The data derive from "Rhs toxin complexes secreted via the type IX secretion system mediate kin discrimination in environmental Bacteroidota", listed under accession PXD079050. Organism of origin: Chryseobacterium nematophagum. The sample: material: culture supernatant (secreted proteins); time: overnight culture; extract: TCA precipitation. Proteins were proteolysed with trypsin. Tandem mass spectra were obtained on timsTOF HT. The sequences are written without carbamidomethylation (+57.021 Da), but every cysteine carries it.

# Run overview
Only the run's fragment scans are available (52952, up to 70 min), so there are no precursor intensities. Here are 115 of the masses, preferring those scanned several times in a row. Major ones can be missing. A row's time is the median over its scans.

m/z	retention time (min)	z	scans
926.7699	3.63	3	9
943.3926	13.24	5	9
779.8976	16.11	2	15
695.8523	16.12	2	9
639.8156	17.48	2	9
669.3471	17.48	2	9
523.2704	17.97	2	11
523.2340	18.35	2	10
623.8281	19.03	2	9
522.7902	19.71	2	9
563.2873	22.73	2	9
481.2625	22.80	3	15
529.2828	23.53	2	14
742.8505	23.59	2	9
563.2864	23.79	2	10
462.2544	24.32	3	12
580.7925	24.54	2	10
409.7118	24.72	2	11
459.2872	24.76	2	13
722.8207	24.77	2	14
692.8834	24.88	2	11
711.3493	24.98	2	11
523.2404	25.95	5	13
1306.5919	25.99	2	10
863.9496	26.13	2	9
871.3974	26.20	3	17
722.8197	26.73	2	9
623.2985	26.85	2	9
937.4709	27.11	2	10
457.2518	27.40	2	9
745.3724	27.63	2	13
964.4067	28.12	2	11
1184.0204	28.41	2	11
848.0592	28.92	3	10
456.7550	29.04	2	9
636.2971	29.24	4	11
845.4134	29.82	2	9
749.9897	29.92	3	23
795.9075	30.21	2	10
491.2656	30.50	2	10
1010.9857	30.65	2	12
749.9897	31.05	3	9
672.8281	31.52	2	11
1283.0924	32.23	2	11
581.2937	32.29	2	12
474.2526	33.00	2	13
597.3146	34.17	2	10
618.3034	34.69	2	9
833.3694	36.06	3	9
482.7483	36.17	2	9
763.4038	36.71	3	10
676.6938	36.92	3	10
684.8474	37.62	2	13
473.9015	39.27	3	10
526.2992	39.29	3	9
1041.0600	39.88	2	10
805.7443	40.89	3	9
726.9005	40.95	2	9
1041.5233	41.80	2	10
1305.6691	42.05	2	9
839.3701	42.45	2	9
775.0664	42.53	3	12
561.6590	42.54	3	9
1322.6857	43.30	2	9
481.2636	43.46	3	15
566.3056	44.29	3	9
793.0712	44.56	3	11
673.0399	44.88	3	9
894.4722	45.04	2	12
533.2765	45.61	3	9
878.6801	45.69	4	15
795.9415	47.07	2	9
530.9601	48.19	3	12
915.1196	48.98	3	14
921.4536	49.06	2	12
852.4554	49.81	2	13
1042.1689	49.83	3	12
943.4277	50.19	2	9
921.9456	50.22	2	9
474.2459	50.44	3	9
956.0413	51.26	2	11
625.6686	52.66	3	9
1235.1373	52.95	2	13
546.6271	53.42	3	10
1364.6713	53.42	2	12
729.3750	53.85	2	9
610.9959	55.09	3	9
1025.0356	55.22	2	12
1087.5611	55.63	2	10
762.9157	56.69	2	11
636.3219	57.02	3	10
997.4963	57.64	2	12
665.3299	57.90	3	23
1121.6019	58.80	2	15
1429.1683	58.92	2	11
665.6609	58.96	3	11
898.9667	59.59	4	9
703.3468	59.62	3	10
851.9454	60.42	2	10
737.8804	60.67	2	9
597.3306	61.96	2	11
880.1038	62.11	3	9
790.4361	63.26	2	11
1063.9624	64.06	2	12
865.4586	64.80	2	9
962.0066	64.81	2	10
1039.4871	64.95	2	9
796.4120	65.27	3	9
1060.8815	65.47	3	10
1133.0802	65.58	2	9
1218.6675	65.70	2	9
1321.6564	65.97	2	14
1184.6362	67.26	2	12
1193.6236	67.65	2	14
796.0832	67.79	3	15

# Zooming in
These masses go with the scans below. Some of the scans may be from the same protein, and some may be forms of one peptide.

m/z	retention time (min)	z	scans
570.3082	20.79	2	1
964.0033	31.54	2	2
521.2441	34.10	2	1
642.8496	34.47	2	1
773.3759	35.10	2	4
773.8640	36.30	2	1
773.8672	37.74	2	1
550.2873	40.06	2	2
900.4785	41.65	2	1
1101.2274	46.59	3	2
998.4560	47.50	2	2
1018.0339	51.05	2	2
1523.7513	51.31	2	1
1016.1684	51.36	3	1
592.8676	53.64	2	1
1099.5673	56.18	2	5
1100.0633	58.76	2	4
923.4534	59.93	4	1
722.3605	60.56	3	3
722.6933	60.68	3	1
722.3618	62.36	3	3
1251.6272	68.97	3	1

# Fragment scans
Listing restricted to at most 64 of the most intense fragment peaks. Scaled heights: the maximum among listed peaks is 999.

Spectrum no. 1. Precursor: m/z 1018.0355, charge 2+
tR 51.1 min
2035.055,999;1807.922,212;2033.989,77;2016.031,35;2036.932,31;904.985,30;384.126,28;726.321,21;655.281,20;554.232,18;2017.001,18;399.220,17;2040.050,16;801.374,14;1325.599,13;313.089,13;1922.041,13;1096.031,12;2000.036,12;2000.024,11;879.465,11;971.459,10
Peak labels: y9 = 879.465; y17 = 1807.922; prec = 2035.055
Top hit: NIPIQEAFDKGATGLFGEK (confidence 0.60) or anything else (confidence 0.40)
Source protein: Alanine--tRNA ligase (alaS, A0A3M7LAR5), if the peptide is right

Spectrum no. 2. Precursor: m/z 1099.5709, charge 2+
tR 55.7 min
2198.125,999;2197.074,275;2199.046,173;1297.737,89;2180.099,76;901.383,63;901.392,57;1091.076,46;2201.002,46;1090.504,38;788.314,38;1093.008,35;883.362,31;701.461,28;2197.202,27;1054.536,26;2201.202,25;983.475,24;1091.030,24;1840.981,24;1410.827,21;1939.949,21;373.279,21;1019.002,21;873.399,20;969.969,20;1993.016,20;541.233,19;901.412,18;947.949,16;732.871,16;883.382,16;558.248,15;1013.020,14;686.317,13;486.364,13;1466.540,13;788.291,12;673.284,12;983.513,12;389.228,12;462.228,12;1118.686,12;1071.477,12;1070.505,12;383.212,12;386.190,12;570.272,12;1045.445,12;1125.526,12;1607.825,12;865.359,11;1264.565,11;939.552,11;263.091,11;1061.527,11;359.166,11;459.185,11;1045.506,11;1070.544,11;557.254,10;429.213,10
Peak labels: y3 = 373.279; y4 = 486.364; y6 = 701.461; y11 = 1297.737; y12 = 1410.827; y16 = 1840.981; b5 = 429.213; b6 = 558.248; b7 = 673.284; b8 = 788.314; b9 = 901.392; b6-NH3 = 541.233; b9-H2O = 883.382; a9 = 873.399; prec-NH3²⁺ = 1091.030; prec = 2198.125
Top hit: NGSVAEDDLPQEELTNIILK (confidence 0.90)
Source protein: Uncharacterized protein (D1632_06175, A0A3M7LB10)

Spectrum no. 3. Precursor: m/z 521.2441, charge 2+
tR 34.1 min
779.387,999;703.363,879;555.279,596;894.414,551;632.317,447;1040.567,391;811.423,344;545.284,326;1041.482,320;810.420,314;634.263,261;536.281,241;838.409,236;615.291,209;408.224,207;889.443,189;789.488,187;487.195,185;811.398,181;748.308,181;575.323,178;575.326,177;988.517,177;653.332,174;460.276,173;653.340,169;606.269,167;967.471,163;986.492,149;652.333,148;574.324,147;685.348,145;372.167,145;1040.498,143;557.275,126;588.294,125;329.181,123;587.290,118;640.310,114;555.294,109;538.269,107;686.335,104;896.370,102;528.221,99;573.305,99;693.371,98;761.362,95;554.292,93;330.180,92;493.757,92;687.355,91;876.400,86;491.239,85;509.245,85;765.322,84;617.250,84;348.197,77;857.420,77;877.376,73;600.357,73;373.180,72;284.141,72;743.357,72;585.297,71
Peak labels: y3 = 408.224; y4 = 545.284; y5 = 632.317; y6 = 779.387; y7 = 894.414; b5 = 634.263; y5-NH3 = 615.291; y7-H2O = 876.400; a5 = 606.269; prec = 1041.482; internal FSH = 372.167; internal DFSH = 487.195
Top hit: FDFSHFNK (confidence 0.99)
Source protein: Alanine--tRNA ligase (alaS, A0A3M7LAR5)
Apparently also in the isolation window: QLSKDPWENIEAK [z=3] - b3 = 329.181; y4 = 460.276; y5 = 574.324; y6 = 703.363; y7 = 889.443; y8 = 986.492

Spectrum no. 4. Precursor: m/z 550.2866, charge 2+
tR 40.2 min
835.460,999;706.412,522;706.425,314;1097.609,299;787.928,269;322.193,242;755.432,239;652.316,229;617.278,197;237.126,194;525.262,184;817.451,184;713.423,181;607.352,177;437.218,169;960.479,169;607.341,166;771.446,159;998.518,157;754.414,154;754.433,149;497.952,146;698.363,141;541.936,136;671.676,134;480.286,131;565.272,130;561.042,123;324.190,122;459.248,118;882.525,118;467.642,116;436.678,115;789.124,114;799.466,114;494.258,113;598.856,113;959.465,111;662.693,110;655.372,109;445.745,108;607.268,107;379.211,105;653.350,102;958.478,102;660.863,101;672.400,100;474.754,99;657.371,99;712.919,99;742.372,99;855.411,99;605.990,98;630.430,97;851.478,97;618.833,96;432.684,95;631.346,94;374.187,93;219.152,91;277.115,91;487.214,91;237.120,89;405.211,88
Peak labels: y4 = 494.258; y5 = 607.341; y6 = 706.412; y7 = 835.460; y8 = 998.518; y3-H2O = 405.211; y7-H2O = 817.451; a2 = 237.126
Top hit: TYEVIAEFK (confidence 0.99)
Source protein: Uncharacterized protein (D1632_06175, A0A3M7LB10)

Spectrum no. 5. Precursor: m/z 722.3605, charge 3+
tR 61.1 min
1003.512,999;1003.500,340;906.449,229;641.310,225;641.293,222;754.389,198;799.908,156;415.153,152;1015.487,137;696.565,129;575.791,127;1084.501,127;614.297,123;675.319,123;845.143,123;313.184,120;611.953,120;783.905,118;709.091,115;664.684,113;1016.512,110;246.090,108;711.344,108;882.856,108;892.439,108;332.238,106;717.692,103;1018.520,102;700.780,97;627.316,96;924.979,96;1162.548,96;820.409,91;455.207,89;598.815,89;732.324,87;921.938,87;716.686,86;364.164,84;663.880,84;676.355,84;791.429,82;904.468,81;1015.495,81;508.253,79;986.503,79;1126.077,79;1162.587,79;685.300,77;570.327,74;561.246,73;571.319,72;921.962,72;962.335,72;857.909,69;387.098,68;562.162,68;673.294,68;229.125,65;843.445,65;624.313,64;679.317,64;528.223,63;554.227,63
Peak labels: y7 = 791.429; y8 = 906.449; y9 = 1003.500; y10²⁺ = 575.791; b4 = 528.223; b5 = 641.310; b6 = 754.389; b8 = 1015.495; b8²⁺ = 508.253; b9 = 1162.587; b11-NH3²⁺ = 679.317; prec-NH3³⁺ = 716.686
Top hit: NEHFLIFNFPN(+0.98)SDISLTR (confidence 0.90)
Source protein: Uncharacterized protein (D1632_06175, A0A3M7LB10)

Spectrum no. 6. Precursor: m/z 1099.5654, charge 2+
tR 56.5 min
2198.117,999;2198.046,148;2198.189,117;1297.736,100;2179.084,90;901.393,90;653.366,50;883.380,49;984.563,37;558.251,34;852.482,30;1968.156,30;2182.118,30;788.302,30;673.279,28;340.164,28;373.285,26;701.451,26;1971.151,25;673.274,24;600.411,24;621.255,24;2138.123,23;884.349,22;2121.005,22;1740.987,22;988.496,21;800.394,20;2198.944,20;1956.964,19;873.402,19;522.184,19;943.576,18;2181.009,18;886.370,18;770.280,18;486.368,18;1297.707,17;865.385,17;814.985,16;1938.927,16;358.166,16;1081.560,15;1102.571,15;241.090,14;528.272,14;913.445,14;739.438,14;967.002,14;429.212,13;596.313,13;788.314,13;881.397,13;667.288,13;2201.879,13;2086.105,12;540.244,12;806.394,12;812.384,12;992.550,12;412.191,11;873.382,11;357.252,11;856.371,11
Same precursor as scan 2. Recurring here: scan 2's b6, b7, b8, b9, y3, y4, y6 and y11.
Peak labels: y3 = 373.285; y4 = 486.368; y5 = 600.411; y6 = 701.451; y8 = 943.576; y11 = 1297.736; b4 = 358.166; b5 = 429.212; b6 = 558.251; b7 = 673.279; b8 = 788.302; b9 = 901.393; b18 = 1938.927; b3-H2O = 241.090; b4-H2O = 340.164; b6-H2O = 540.244; b8-H2O = 770.280; b9-H2O = 883.380; b9-NH3 = 884.349; prec = 2198.117
Top hit: NGSVAEDDLPQEELTNIILK (confidence 0.99)
Source protein: Uncharacterized protein (D1632_06175, A0A3M7LB10)

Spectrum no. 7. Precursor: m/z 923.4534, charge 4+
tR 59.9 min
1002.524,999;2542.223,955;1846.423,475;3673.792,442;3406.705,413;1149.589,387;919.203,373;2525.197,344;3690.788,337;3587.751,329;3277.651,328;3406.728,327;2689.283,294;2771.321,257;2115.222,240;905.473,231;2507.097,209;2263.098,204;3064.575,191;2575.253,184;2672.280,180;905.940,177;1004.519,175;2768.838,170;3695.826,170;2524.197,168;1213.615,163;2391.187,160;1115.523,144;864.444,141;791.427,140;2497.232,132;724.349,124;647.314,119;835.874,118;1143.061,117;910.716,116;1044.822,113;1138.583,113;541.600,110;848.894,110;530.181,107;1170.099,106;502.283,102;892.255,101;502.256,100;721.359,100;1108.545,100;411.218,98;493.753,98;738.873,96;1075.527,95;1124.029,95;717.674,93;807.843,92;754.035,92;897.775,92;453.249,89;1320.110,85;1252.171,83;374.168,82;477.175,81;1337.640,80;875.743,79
Peak labels: y7 = 791.427; y8 = 905.473; y9 = 1002.524; y10 = 1149.589; y22³⁺ = 864.444; b5 = 530.181; b22 = 2542.223; b23 = 2689.283; b19-H2O²⁺ = 1075.527; b20-H2O = 2263.098; b22-H2O = 2524.197; b22-NH3 = 2525.197; b23-NH3 = 2672.280; prec-NH3⁴⁺ = 919.203; prec = 3690.788
Top hit: NGNEDVTQEIIDAKNEHFLIFNFPNSDISLTR (confidence 0.60) or anything else (confidence 0.40)
Source protein: Uncharacterized protein (D1632_06175, A0A3M7LB10), if the peptide is right

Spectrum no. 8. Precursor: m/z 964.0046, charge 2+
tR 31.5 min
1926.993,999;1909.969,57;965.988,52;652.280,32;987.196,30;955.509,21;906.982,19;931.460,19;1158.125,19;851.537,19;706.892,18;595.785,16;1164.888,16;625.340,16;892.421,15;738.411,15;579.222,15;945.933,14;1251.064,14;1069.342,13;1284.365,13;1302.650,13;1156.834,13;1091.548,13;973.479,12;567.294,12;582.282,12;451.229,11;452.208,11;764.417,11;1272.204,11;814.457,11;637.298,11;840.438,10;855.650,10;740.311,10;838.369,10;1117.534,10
Peak labels: y5 = 625.340; y12²⁺ = 706.892; y16²⁺ = 906.982; b6 = 652.280; b8 = 838.369; b12 = 1302.650; prec = 1926.993
Top hit: NSQANHSVTHLLHEALR (confidence 0.90)
Source protein: Alanine--tRNA ligase (alaS, A0A3M7LAR5)

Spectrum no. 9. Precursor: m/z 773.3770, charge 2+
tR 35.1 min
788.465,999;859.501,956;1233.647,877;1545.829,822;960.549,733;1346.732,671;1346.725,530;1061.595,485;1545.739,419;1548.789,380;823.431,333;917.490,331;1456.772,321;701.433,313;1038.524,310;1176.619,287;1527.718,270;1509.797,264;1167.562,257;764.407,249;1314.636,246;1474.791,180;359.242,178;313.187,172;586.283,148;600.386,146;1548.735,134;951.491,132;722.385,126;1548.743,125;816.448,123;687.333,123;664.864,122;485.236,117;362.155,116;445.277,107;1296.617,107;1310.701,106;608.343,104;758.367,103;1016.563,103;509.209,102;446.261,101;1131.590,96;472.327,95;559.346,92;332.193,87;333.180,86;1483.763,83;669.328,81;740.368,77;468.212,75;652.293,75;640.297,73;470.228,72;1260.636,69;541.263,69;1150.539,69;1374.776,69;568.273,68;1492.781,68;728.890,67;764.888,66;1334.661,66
Peak labels: y3 = 333.180; y4 = 446.261; y5 = 559.346; y7 = 816.448; y8 = 917.490; y9 = 1016.563; y10 = 1131.590; y11 = 1260.636; prec = 1545.739
Top hit: NGNEDVTQEIIDAK (confidence 0.90)
Source protein: Uncharacterized protein (D1632_06175, A0A3M7LB10)
Apparently also in the isolation window: AQLGDTTASTQLALR [z=2] - b3 = 313.187; y3 = 359.242; y4 = 472.327; b5 = 485.236; b6 = 586.283; y5 = 600.386; b7 = 687.333; y6 = 701.433; b8 = 758.367; y7 = 788.465; y8 = 859.501; y9 = 960.549; y10 = 1061.595; y11 = 1176.619; y12 = 1233.647; y13 = 1346.732; y14 = 1474.791

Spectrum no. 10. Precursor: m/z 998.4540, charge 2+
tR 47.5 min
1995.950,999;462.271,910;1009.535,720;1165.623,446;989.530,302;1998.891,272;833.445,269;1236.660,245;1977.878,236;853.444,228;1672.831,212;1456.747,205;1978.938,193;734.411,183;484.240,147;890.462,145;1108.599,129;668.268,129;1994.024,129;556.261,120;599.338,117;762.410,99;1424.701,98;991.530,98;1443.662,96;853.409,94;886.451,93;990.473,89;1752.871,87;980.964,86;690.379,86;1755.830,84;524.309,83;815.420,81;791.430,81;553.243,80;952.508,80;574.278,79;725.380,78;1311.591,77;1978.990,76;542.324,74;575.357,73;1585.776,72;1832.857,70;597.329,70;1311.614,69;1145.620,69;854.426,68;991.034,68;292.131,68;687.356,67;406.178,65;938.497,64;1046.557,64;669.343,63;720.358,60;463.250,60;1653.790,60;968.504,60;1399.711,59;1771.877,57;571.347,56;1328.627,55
Peak labels: y4 = 462.271; y5 = 575.357; y7 = 791.430; y8 = 938.497; y12 = 1328.627; y13 = 1443.662; y16 = 1832.857; b2 = 292.131; b3 = 406.178; b4 = 553.243; b5 = 668.268; y12-NH3 = 1311.614
Top hit: YQNFDSSSEFESIPAFK (confidence 0.99)
Source protein: Cell division protein FtsZ (ftsZ, A0A3M7TC26)
Apparently also in the isolation window: ELTTEIDNNIEQISSYK [z=2] - y4 = 484.240; y5 = 597.329; b6 = 687.356; y6 = 725.380; y7 = 854.426; y14 = 1653.790

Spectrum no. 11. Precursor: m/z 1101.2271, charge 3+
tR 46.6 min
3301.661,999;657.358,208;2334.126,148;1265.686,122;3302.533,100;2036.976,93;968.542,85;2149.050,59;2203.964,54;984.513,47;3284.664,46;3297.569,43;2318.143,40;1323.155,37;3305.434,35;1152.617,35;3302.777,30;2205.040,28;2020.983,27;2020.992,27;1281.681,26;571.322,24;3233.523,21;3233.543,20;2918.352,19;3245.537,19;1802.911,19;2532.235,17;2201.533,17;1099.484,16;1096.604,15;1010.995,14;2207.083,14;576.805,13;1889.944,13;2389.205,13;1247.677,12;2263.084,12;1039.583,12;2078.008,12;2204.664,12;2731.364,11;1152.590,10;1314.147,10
Peak labels: y6 = 657.358; y9 = 968.542; y10 = 1039.583; y11 = 1096.604; y14 = 1281.681; y20 = 2036.976; y23 = 2318.143; y24 = 2389.205; y28 = 2731.364; b5 = 571.322; b10 = 984.513; b12²⁺ = 576.805; b13 = 1265.686; b17 = 1802.911; b18 = 1889.944; b19 = 2020.983; b19²⁺ = 1010.995; b20 = 2078.008; b21 = 2149.050; b23 = 2263.084; b24 = 2334.126; b26 = 2532.235; b27²⁺ = 1323.155; b13-H2O = 1247.677; b27-H2O²⁺ = 1314.147; prec = 3301.661
Top hit: VRDISPGSTAPAIPYNYSMGAGGAPTIPLQDGK (confidence 0.90)
Source protein: Uncharacterized protein (D1632_06175, A0A3M7LB10)

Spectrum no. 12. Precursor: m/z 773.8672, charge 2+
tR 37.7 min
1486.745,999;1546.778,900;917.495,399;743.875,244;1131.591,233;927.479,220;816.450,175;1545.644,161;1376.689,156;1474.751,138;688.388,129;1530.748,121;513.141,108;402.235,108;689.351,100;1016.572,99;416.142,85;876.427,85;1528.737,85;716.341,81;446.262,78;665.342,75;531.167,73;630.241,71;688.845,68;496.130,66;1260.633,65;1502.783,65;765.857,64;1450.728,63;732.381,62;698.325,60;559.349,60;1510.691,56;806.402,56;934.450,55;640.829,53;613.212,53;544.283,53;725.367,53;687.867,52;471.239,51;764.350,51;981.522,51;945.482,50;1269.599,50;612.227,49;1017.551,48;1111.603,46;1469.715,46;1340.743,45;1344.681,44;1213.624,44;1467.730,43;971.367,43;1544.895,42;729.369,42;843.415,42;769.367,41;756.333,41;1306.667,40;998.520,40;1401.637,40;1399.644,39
Against scan 9, the neutral mass is about 0.98 Da heavier. Recurring here: scan 9's y4, y5, y7, y8, y9, y10 and y11.
Peak labels: y4 = 446.262; y5 = 559.349; y6 = 688.388; y7 = 816.450; y8 = 917.495; y9 = 1016.572; y10 = 1131.591; y11 = 1260.633; b4 = 416.142; b5 = 531.167; b6 = 630.241; b6-H2O = 612.227; b6-NH3 = 613.212; b9-NH3 = 971.367
Top hit: N(+0.98)GNEDVTQEIIDAK (confidence 0.85) or NGN(+0.98)EDVTQEIIDAK (confidence 0.15)
The fragments leave the site open.
Source protein: Uncharacterized protein (D1632_06175, A0A3M7LB10)

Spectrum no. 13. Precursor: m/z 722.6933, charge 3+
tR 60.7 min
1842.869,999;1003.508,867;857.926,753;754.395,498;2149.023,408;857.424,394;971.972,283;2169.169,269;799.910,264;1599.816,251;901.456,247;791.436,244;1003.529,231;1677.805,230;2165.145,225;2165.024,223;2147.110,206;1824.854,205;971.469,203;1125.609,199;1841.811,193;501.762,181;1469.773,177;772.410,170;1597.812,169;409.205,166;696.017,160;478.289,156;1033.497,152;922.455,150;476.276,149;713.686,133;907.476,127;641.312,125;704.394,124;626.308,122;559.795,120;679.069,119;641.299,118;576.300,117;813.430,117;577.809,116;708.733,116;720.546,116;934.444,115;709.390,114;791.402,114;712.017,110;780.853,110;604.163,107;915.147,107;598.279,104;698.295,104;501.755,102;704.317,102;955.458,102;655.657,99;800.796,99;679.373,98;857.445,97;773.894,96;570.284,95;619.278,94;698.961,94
Peak labels: y4 = 476.276; y6 = 704.394; y7 = 791.436; y9 = 1003.508; b5 = 641.299; b6 = 754.395; b7 = 901.456
Top hit: NEHFLIFNFPN(+0.98)SDISLTR as its M+1 isotope (confidence 0.45) or NEHFLIFN(+0.98)FPN(+0.98)SDISLTR (confidence 0.35) or anything else (confidence 0.20)
The 1 Da shift has two readings: isotope or deamidation.
Source protein: Uncharacterized protein (D1632_06175, A0A3M7LB10), if the peptide is right

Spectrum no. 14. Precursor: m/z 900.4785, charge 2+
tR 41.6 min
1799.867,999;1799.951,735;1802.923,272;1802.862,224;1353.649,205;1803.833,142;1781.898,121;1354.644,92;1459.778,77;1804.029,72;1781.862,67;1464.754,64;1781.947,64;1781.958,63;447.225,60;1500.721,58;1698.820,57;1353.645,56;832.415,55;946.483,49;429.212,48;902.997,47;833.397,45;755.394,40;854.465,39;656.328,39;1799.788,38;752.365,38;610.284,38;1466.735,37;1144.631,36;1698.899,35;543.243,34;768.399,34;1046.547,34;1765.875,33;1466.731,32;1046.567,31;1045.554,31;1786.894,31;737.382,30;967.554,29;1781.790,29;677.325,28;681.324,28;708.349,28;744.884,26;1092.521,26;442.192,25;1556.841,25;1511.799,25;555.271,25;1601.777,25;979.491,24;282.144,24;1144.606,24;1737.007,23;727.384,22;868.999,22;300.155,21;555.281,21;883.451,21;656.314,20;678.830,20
Peak labels: y7 = 833.397; y8 = 946.483; y9 = 1045.554; y10 = 1144.631; y15 = 1698.899; b4 = 442.192; b5 = 543.243; b6 = 656.328; b7 = 755.394; b8 = 854.465; b9 = 967.554; b7-H2O = 737.382; a3 = 300.155; prec = 1799.951
Top hit: TPENTLVVIDQDSLQK (confidence 0.90)
Source protein: Cell division protein FtsZ (ftsZ, A0A3M7TC26)
Apparently also in the isolation window: TPTFPYNNLAADYNAK [z=2] - b4 = 447.225; y5 = 610.284; y6 = 681.324; y7 = 752.365; y9 = 979.491; y12 = 1353.649; y13 = 1500.721; y15 = 1698.820

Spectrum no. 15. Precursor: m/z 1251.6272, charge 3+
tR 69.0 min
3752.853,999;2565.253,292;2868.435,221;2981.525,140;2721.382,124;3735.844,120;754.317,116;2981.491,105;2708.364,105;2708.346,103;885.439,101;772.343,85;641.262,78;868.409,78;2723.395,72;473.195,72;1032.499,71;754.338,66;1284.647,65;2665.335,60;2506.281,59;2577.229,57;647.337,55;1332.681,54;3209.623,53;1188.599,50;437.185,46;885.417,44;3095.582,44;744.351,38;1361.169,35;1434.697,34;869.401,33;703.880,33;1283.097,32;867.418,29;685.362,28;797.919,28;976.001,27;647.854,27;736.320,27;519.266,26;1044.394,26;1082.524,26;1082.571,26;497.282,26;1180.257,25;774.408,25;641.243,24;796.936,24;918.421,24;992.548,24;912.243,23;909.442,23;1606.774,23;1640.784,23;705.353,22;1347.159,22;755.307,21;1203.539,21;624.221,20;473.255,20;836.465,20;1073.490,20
Peak labels: y6 = 705.353; y8 = 909.442; y12²⁺ = 647.337; y13²⁺ = 703.880; y15²⁺ = 796.936; y19²⁺ = 976.001; y25 = 2565.253; y26²⁺ = 1332.681; y27 = 2721.382; y27²⁺ = 1361.169; y28 = 2868.435; y28²⁺ = 1434.697; y29 = 2981.525; y31 = 3209.623; b5 = 473.195; b8 = 772.343; b9 = 885.439; b10 = 1032.499; b12 = 1188.599; b7-H2O = 641.262; b8-H2O = 754.338; b8-NH3 = 755.307; b9-H2O = 867.418; b9-NH3 = 868.409; a8 = 744.351; prec = 3752.853
Top hit: EAGNTADIIFGVGADEELGDSVSVLVIATGFSNDNKK (confidence 0.90)
Source protein: Cell division protein FtsZ (ftsZ, A0A3M7TC26)

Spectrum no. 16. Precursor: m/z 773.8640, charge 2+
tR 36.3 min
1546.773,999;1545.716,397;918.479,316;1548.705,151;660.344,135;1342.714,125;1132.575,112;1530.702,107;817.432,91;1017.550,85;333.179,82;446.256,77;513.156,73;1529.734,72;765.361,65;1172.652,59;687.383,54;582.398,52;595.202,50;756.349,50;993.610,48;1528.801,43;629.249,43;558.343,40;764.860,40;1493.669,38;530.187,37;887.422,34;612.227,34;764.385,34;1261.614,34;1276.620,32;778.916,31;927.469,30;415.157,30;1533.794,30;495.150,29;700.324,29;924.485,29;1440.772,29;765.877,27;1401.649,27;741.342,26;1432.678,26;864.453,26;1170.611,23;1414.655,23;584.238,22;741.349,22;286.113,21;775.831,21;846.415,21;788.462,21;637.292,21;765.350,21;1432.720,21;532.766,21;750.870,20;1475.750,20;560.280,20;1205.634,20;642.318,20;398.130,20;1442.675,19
Relative to scan 9, this peptide measures about 0.97 Da heavier. The peaks in common include scan 9's y3 and y4. Moved by the same mass: scan 9's y7 to 817.432, y8 to 918.479, y9 to 1017.550, y10 to 1132.575, y11 to 1261.614.
Peak labels: y3 = 333.179; y4 = 446.256; y7 = 817.432; y8 = 918.479; y9 = 1017.550; y10 = 1132.575; y11 = 1261.614; y13 = 1432.678; b3 = 286.113; b4 = 415.157; b5 = 530.187; b6 = 629.249; y13-H2O = 1414.655; b4-NH3 = 398.130; b5-NH3 = 513.156; b6-NH3 = 612.227; prec-H2O²⁺ = 764.860; prec-NH3²⁺ = 765.350; prec-H2O²⁺ M+1 = 765.361
Top hit: NGNEDVTQ(+0.98)EIIDAK (confidence 0.95)
Source protein: Uncharacterized protein (D1632_06175, A0A3M7LB10)

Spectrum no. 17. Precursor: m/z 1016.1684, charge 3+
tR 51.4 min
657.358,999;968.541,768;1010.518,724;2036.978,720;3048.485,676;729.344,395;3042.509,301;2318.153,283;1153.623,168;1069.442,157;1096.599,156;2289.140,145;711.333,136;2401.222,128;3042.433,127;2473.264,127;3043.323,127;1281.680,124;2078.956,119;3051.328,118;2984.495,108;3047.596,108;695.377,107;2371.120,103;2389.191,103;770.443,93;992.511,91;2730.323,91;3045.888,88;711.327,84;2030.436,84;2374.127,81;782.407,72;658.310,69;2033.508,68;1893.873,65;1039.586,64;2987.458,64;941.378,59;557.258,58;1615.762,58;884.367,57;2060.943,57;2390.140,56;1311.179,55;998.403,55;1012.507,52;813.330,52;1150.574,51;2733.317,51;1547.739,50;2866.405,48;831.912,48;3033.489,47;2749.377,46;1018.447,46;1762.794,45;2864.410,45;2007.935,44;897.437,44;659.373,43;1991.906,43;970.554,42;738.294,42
Against scan 11, the neutral mass is about 255.18 Da lighter. The peaks in common include scan 11's y6, y9, y10, y11, y14, y20, y23 and y24. Moved by the same mass: scan 11's b10 to 729.344 (b8 here), b13 to 1010.518 (b11 here), b17 to 1547.739 (b15 here), b21 to 1893.873 (b19 here), b24 to 2078.956 (b22 here).
Peak labels: y6 = 657.358; y7 = 770.443; y9 = 968.541; y10 = 1039.586; y11 = 1096.599; y12 = 1153.623; y14 = 1281.680; y17²⁺ = 831.912; y20 = 2036.978; y23 = 2318.153; y24 = 2389.191; b6 = 557.258; b7 = 658.310; b8 = 729.344; b10 = 897.437; b11 = 1010.518; b15 = 1547.739; b19 = 1893.873; b22 = 2078.956; b25 = 2390.140; y23-H2O²⁺ = 1150.574; b8-H2O = 711.333; b11-H2O = 992.511; b22-H2O = 2060.943
Top hit: DISPGSTAPAIPYNYSMGAGGAPTIPLQDGK (confidence 0.90)
Source protein: Uncharacterized protein (D1632_06175, A0A3M7LB10)

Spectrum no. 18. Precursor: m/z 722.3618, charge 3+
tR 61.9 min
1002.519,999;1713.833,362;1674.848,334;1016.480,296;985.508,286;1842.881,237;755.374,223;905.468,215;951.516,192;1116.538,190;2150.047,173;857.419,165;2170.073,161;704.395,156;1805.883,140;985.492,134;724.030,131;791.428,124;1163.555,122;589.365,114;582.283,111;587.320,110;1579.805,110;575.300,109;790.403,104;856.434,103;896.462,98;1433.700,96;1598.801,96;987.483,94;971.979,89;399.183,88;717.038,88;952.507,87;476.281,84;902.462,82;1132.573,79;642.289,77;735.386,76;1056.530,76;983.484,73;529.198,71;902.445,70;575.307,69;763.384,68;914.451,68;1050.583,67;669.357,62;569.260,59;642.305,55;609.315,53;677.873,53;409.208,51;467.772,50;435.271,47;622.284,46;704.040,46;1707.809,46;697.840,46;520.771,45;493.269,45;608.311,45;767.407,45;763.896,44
Peak labels: y4 = 476.281; y5 = 589.365; y6 = 704.395; y7 = 791.428; y8 = 905.468; y9 = 1002.519; y10²⁺ = 575.300; b4 = 529.198; b5 = 642.289; b6 = 755.374; b7 = 902.445; b8 = 1016.480; b9 = 1163.555; b9²⁺ = 582.283; y9-NH3 = 985.492; y10-NH3 = 1132.573; b10-NH3²⁺ = 622.284; b17-NH3²⁺ = 987.483
Top hit: N(+0.98)EHFLIFNFPNSDISLTR (confidence 0.95)
Source protein: Uncharacterized protein (D1632_06175, A0A3M7LB10)

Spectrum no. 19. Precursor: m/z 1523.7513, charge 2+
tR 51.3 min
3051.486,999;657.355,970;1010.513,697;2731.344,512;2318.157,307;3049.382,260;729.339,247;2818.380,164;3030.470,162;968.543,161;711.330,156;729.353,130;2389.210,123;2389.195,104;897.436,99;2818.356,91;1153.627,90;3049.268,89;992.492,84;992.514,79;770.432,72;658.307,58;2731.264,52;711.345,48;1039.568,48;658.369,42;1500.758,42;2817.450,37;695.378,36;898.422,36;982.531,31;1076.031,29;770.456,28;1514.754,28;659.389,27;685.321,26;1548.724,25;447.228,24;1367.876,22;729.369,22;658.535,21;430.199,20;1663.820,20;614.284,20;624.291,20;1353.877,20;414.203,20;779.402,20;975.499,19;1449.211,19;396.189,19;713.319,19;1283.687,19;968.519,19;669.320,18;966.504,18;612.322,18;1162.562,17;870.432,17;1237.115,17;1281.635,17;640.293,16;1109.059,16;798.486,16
Same neutral mass as scan 17, at another charge and at about the same time. The peaks in common include scan 17's b11, y6, y7, y9, y10, y12, y23 and y24.
Peak labels: y4 = 447.228; y6 = 657.355; y7 = 770.432; y9 = 968.543; y10 = 1039.568; y12 = 1153.627; y23 = 2318.157; y24 = 2389.195; y28 = 2731.344; y29 = 2818.380; b7 = 658.307; b8 = 729.339; b10 = 897.436; b11 = 1010.513; y4-NH3 = 430.199; y25-NH3²⁺ = 1237.115; b7-H2O = 640.293; b8-H2O = 711.330; b11-H2O = 992.514; prec-H2O²⁺ = 1514.754
Top hit: DISPGSTAPAIPYNYSMGAGGAPTIPLQDGK (confidence 0.90)
Source protein: Uncharacterized protein (D1632_06175, A0A3M7LB10)

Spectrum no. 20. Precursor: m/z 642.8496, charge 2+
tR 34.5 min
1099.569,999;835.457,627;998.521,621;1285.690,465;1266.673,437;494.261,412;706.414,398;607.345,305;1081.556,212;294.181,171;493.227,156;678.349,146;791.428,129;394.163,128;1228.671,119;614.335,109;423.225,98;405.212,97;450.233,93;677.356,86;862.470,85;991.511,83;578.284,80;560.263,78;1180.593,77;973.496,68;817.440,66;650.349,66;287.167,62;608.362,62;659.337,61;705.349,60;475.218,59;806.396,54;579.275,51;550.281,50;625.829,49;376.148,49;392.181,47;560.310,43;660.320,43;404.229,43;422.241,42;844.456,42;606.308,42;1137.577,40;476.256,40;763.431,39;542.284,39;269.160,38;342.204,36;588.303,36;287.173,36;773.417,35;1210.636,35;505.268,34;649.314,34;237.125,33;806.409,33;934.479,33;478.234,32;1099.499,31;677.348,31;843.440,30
Against scan 4, the neutral mass is about 185.13 Da heavier. The peaks in common include scan 4's y4, y5, y6, y7 and y8.
Peak labels: y2 = 294.181; y3 = 423.225; y4 = 494.261; y5 = 607.345; y6 = 706.414; y7 = 835.457; y8 = 998.521; y9 = 1099.569; y10²⁺ = 614.335; b3 = 287.173; b4 = 450.233; b5 = 579.275; b6 = 678.349; b7 = 791.428; b8 = 862.470; b9 = 991.511; y3-H2O = 405.212; y7-H2O = 817.440; y9-H2O = 1081.556; y10-NH3 = 1210.636; b3-H2O = 269.160; b7-H2O = 773.417; b8-H2O = 844.456; b9-H2O = 973.496; a4 = 422.241; a6 = 650.349; a7 = 763.431; internal EVI = 342.204; internal TYE-H2O = 376.148; internal YEV = 392.181; internal TYE = 394.163; internal TYEV = 493.227; internal YEVI = 505.268
Top hit: GKTYEVIAEFK (confidence 0.99)
Source protein: Uncharacterized protein (D1632_06175, A0A3M7LB10)

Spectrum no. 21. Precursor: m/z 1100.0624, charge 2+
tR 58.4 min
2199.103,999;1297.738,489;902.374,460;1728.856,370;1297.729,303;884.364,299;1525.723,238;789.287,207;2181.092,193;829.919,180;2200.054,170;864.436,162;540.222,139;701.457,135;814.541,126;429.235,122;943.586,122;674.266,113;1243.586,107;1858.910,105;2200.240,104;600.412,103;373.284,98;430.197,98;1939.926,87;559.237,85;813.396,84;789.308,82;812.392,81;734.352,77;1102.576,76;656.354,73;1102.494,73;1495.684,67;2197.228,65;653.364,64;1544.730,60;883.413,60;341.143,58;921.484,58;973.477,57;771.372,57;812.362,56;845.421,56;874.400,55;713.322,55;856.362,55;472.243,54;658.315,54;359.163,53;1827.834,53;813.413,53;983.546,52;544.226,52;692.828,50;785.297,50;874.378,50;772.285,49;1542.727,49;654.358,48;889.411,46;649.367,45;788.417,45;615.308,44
Against scan 2, the neutral mass is about 0.98 Da heavier. Recurring here: scan 2's y3, y6 and y11. Moved by the same mass: that scan's b5 to 430.197, b6 to 559.237, b7 to 674.266, b8 to 789.287, b9 to 902.374.
Peak labels: y3 = 373.284; y5 = 600.412; y6 = 701.457; y7 = 814.541; y8 = 943.586; y11 = 1297.738; y11²⁺ = 649.367; b4 = 359.163; b5 = 430.197; b6 = 559.237; b7 = 674.266; b8 = 789.287; b9 = 902.374; b18 = 1939.926; b4-H2O = 341.143; b9-H2O = 884.364; a9 = 874.378; prec = 2199.103
Top hit: N(+0.98)GSVAEDDLPQEELTNIILK (confidence 0.95)
Source protein: Uncharacterized protein (D1632_06175, A0A3M7LB10)

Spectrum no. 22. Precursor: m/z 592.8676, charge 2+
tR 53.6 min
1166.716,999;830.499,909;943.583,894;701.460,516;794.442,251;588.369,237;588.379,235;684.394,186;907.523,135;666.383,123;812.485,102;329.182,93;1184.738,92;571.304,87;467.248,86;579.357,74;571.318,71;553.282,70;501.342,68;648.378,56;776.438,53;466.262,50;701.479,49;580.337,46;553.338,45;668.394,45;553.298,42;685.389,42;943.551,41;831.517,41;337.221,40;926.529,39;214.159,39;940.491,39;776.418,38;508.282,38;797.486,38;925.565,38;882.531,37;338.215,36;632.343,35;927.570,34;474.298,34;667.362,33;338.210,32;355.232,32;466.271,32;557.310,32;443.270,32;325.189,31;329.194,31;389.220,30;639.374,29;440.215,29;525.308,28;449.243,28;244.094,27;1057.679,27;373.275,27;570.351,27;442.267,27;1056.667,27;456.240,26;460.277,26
Peak labels: y3 = 373.275; y4 = 501.342; y5 = 588.369; y6 = 701.460; y7 = 830.499; y8 = 943.583; y9 = 1056.667; b3 = 355.232; b6 = 684.394; y5-H2O = 570.351; y7-H2O = 812.485; y8-H2O = 925.565; b3-H2O = 337.221; b3-NH3 = 338.210; b4-H2O = 466.262; b4-NH3 = 467.248; b5-H2O = 579.357; b5-NH3 = 580.337; b6-H2O = 666.383; b6-NH3 = 667.362; b7-H2O = 794.442; b8-H2O = 907.523; internal LSQ = 329.182; internal LSQL = 442.267; y9 M+1 = 1057.679
Top hit: QIIELSQLLK (confidence 0.99)
Source protein: Alanine--tRNA ligase (alaS, A0A3M7LAR5)

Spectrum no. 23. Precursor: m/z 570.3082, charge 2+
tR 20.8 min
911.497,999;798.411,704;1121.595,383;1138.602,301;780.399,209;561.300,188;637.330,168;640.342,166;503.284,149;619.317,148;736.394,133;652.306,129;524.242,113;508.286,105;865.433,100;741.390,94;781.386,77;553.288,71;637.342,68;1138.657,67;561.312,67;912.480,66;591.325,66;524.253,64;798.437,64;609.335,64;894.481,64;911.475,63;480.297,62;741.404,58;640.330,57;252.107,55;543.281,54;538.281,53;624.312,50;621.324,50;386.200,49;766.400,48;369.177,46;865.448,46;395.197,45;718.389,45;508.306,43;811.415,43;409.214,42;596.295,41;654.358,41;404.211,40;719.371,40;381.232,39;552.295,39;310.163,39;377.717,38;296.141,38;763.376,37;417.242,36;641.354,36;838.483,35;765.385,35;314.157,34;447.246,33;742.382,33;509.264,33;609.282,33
Peak labels: y3 = 404.211; y4 = 503.284; y5 = 640.342; y6 = 741.390; y7 = 798.411; y8 = 911.497; b6 = 637.330; b7 = 736.394; b8 = 865.448; y3-H2O = 386.200; y7-H2O = 780.399; y7-NH3 = 781.386; y8-NH3 = 894.481; y8-H2O²⁺ = 447.246; b6-H2O = 619.317; b6-H2O²⁺ = 310.163; b7-H2O = 718.389; a6 = 609.335; prec-H2O²⁺ = 561.300
Top hit: EVLGTHVEQK (confidence 0.99)
Source protein: Alanine--tRNA ligase (alaS, A0A3M7LAR5)

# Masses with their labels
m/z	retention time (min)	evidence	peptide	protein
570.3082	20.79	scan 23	EVLGTHVEQK	alaS
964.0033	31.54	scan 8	NSQANHSVTHLLHEALR	alaS
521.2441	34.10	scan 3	FDFSHFNK	alaS
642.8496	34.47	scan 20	GKTYEVIAEFK	Uncharacterized protein (A0A3M7LB10)
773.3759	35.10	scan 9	NGNEDVTQEIIDAK	Uncharacterized protein (A0A3M7LB10)
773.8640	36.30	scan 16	NGNEDVTQ(+0.98)EIIDAK	Uncharacterized protein (A0A3M7LB10)
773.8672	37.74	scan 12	N(+0.98)GNEDVTQEIIDAK (site uncertain)	Uncharacterized protein (A0A3M7LB10)
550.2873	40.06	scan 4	TYEVIAEFK	Uncharacterized protein (A0A3M7LB10)
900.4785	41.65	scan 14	TPENTLVVIDQDSLQK	ftsZ
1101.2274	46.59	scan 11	VRDISPGSTAPAIPYNYSMGAGGAPTIPLQDGK	Uncharacterized protein (A0A3M7LB10)
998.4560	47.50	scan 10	YQNFDSSSEFESIPAFK	ftsZ
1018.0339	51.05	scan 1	NIPIQEAFDKGATGLFGEK (uncertain)	alaS, if the peptide is right
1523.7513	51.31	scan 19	DISPGSTAPAIPYNYSMGAGGAPTIPLQDGK	Uncharacterized protein (A0A3M7LB10)
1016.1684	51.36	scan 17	DISPGSTAPAIPYNYSMGAGGAPTIPLQDGK	Uncharacterized protein (A0A3M7LB10)
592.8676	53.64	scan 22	QIIELSQLLK	alaS
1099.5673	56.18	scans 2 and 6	NGSVAEDDLPQEELTNIILK	Uncharacterized protein (A0A3M7LB10)
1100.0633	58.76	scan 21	N(+0.98)GSVAEDDLPQEELTNIILK	Uncharacterized protein (A0A3M7LB10)
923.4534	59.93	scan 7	NGNEDVTQEIIDAKNEHFLIFNFPNSDISLTR (uncertain)	Uncharacterized protein (A0A3M7LB10), if the peptide is right
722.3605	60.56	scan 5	NEHFLIFNFPN(+0.98)SDISLTR	Uncharacterized protein (A0A3M7LB10)
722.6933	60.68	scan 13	NEHFLIFNFPN(+0.98)SDISLTR as its M+1 isotope (only a guess)	Uncharacterized protein (A0A3M7LB10), if the peptide is right
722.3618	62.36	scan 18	N(+0.98)EHFLIFNFPNSDISLTR	Uncharacterized protein (A0A3M7LB10)
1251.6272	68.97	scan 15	EAGNTADIIFGVGADEELGDSVSVLVIATGFSNDNKK	ftsZ

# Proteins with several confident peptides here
- Scans 2, 4, 5, 6, 9, 11, 12, 16, 17, 18, 19, 20 and 21: 7 peptides of Uncharacterized protein (D1632_06175, A0A3M7LB10). These scans cover residues 28-121 of its 198 residues. Scans 7 and 13 may belong here too.
- Scans 3, 8, 22 and 23: 4 peptides of Alanine--tRNA ligase (alaS, A0A3M7LAR5). These scans cover residues 559-585, 596-603 and 713-722 of its 867 residues. Scan 1 may belong here too.
- Scans 10, 14 and 15: 3 peptides of Cell division protein FtsZ (ftsZ, A0A3M7TC26). These scans cover residues 294-330, 501-516 and 571-587 of its 627 residues.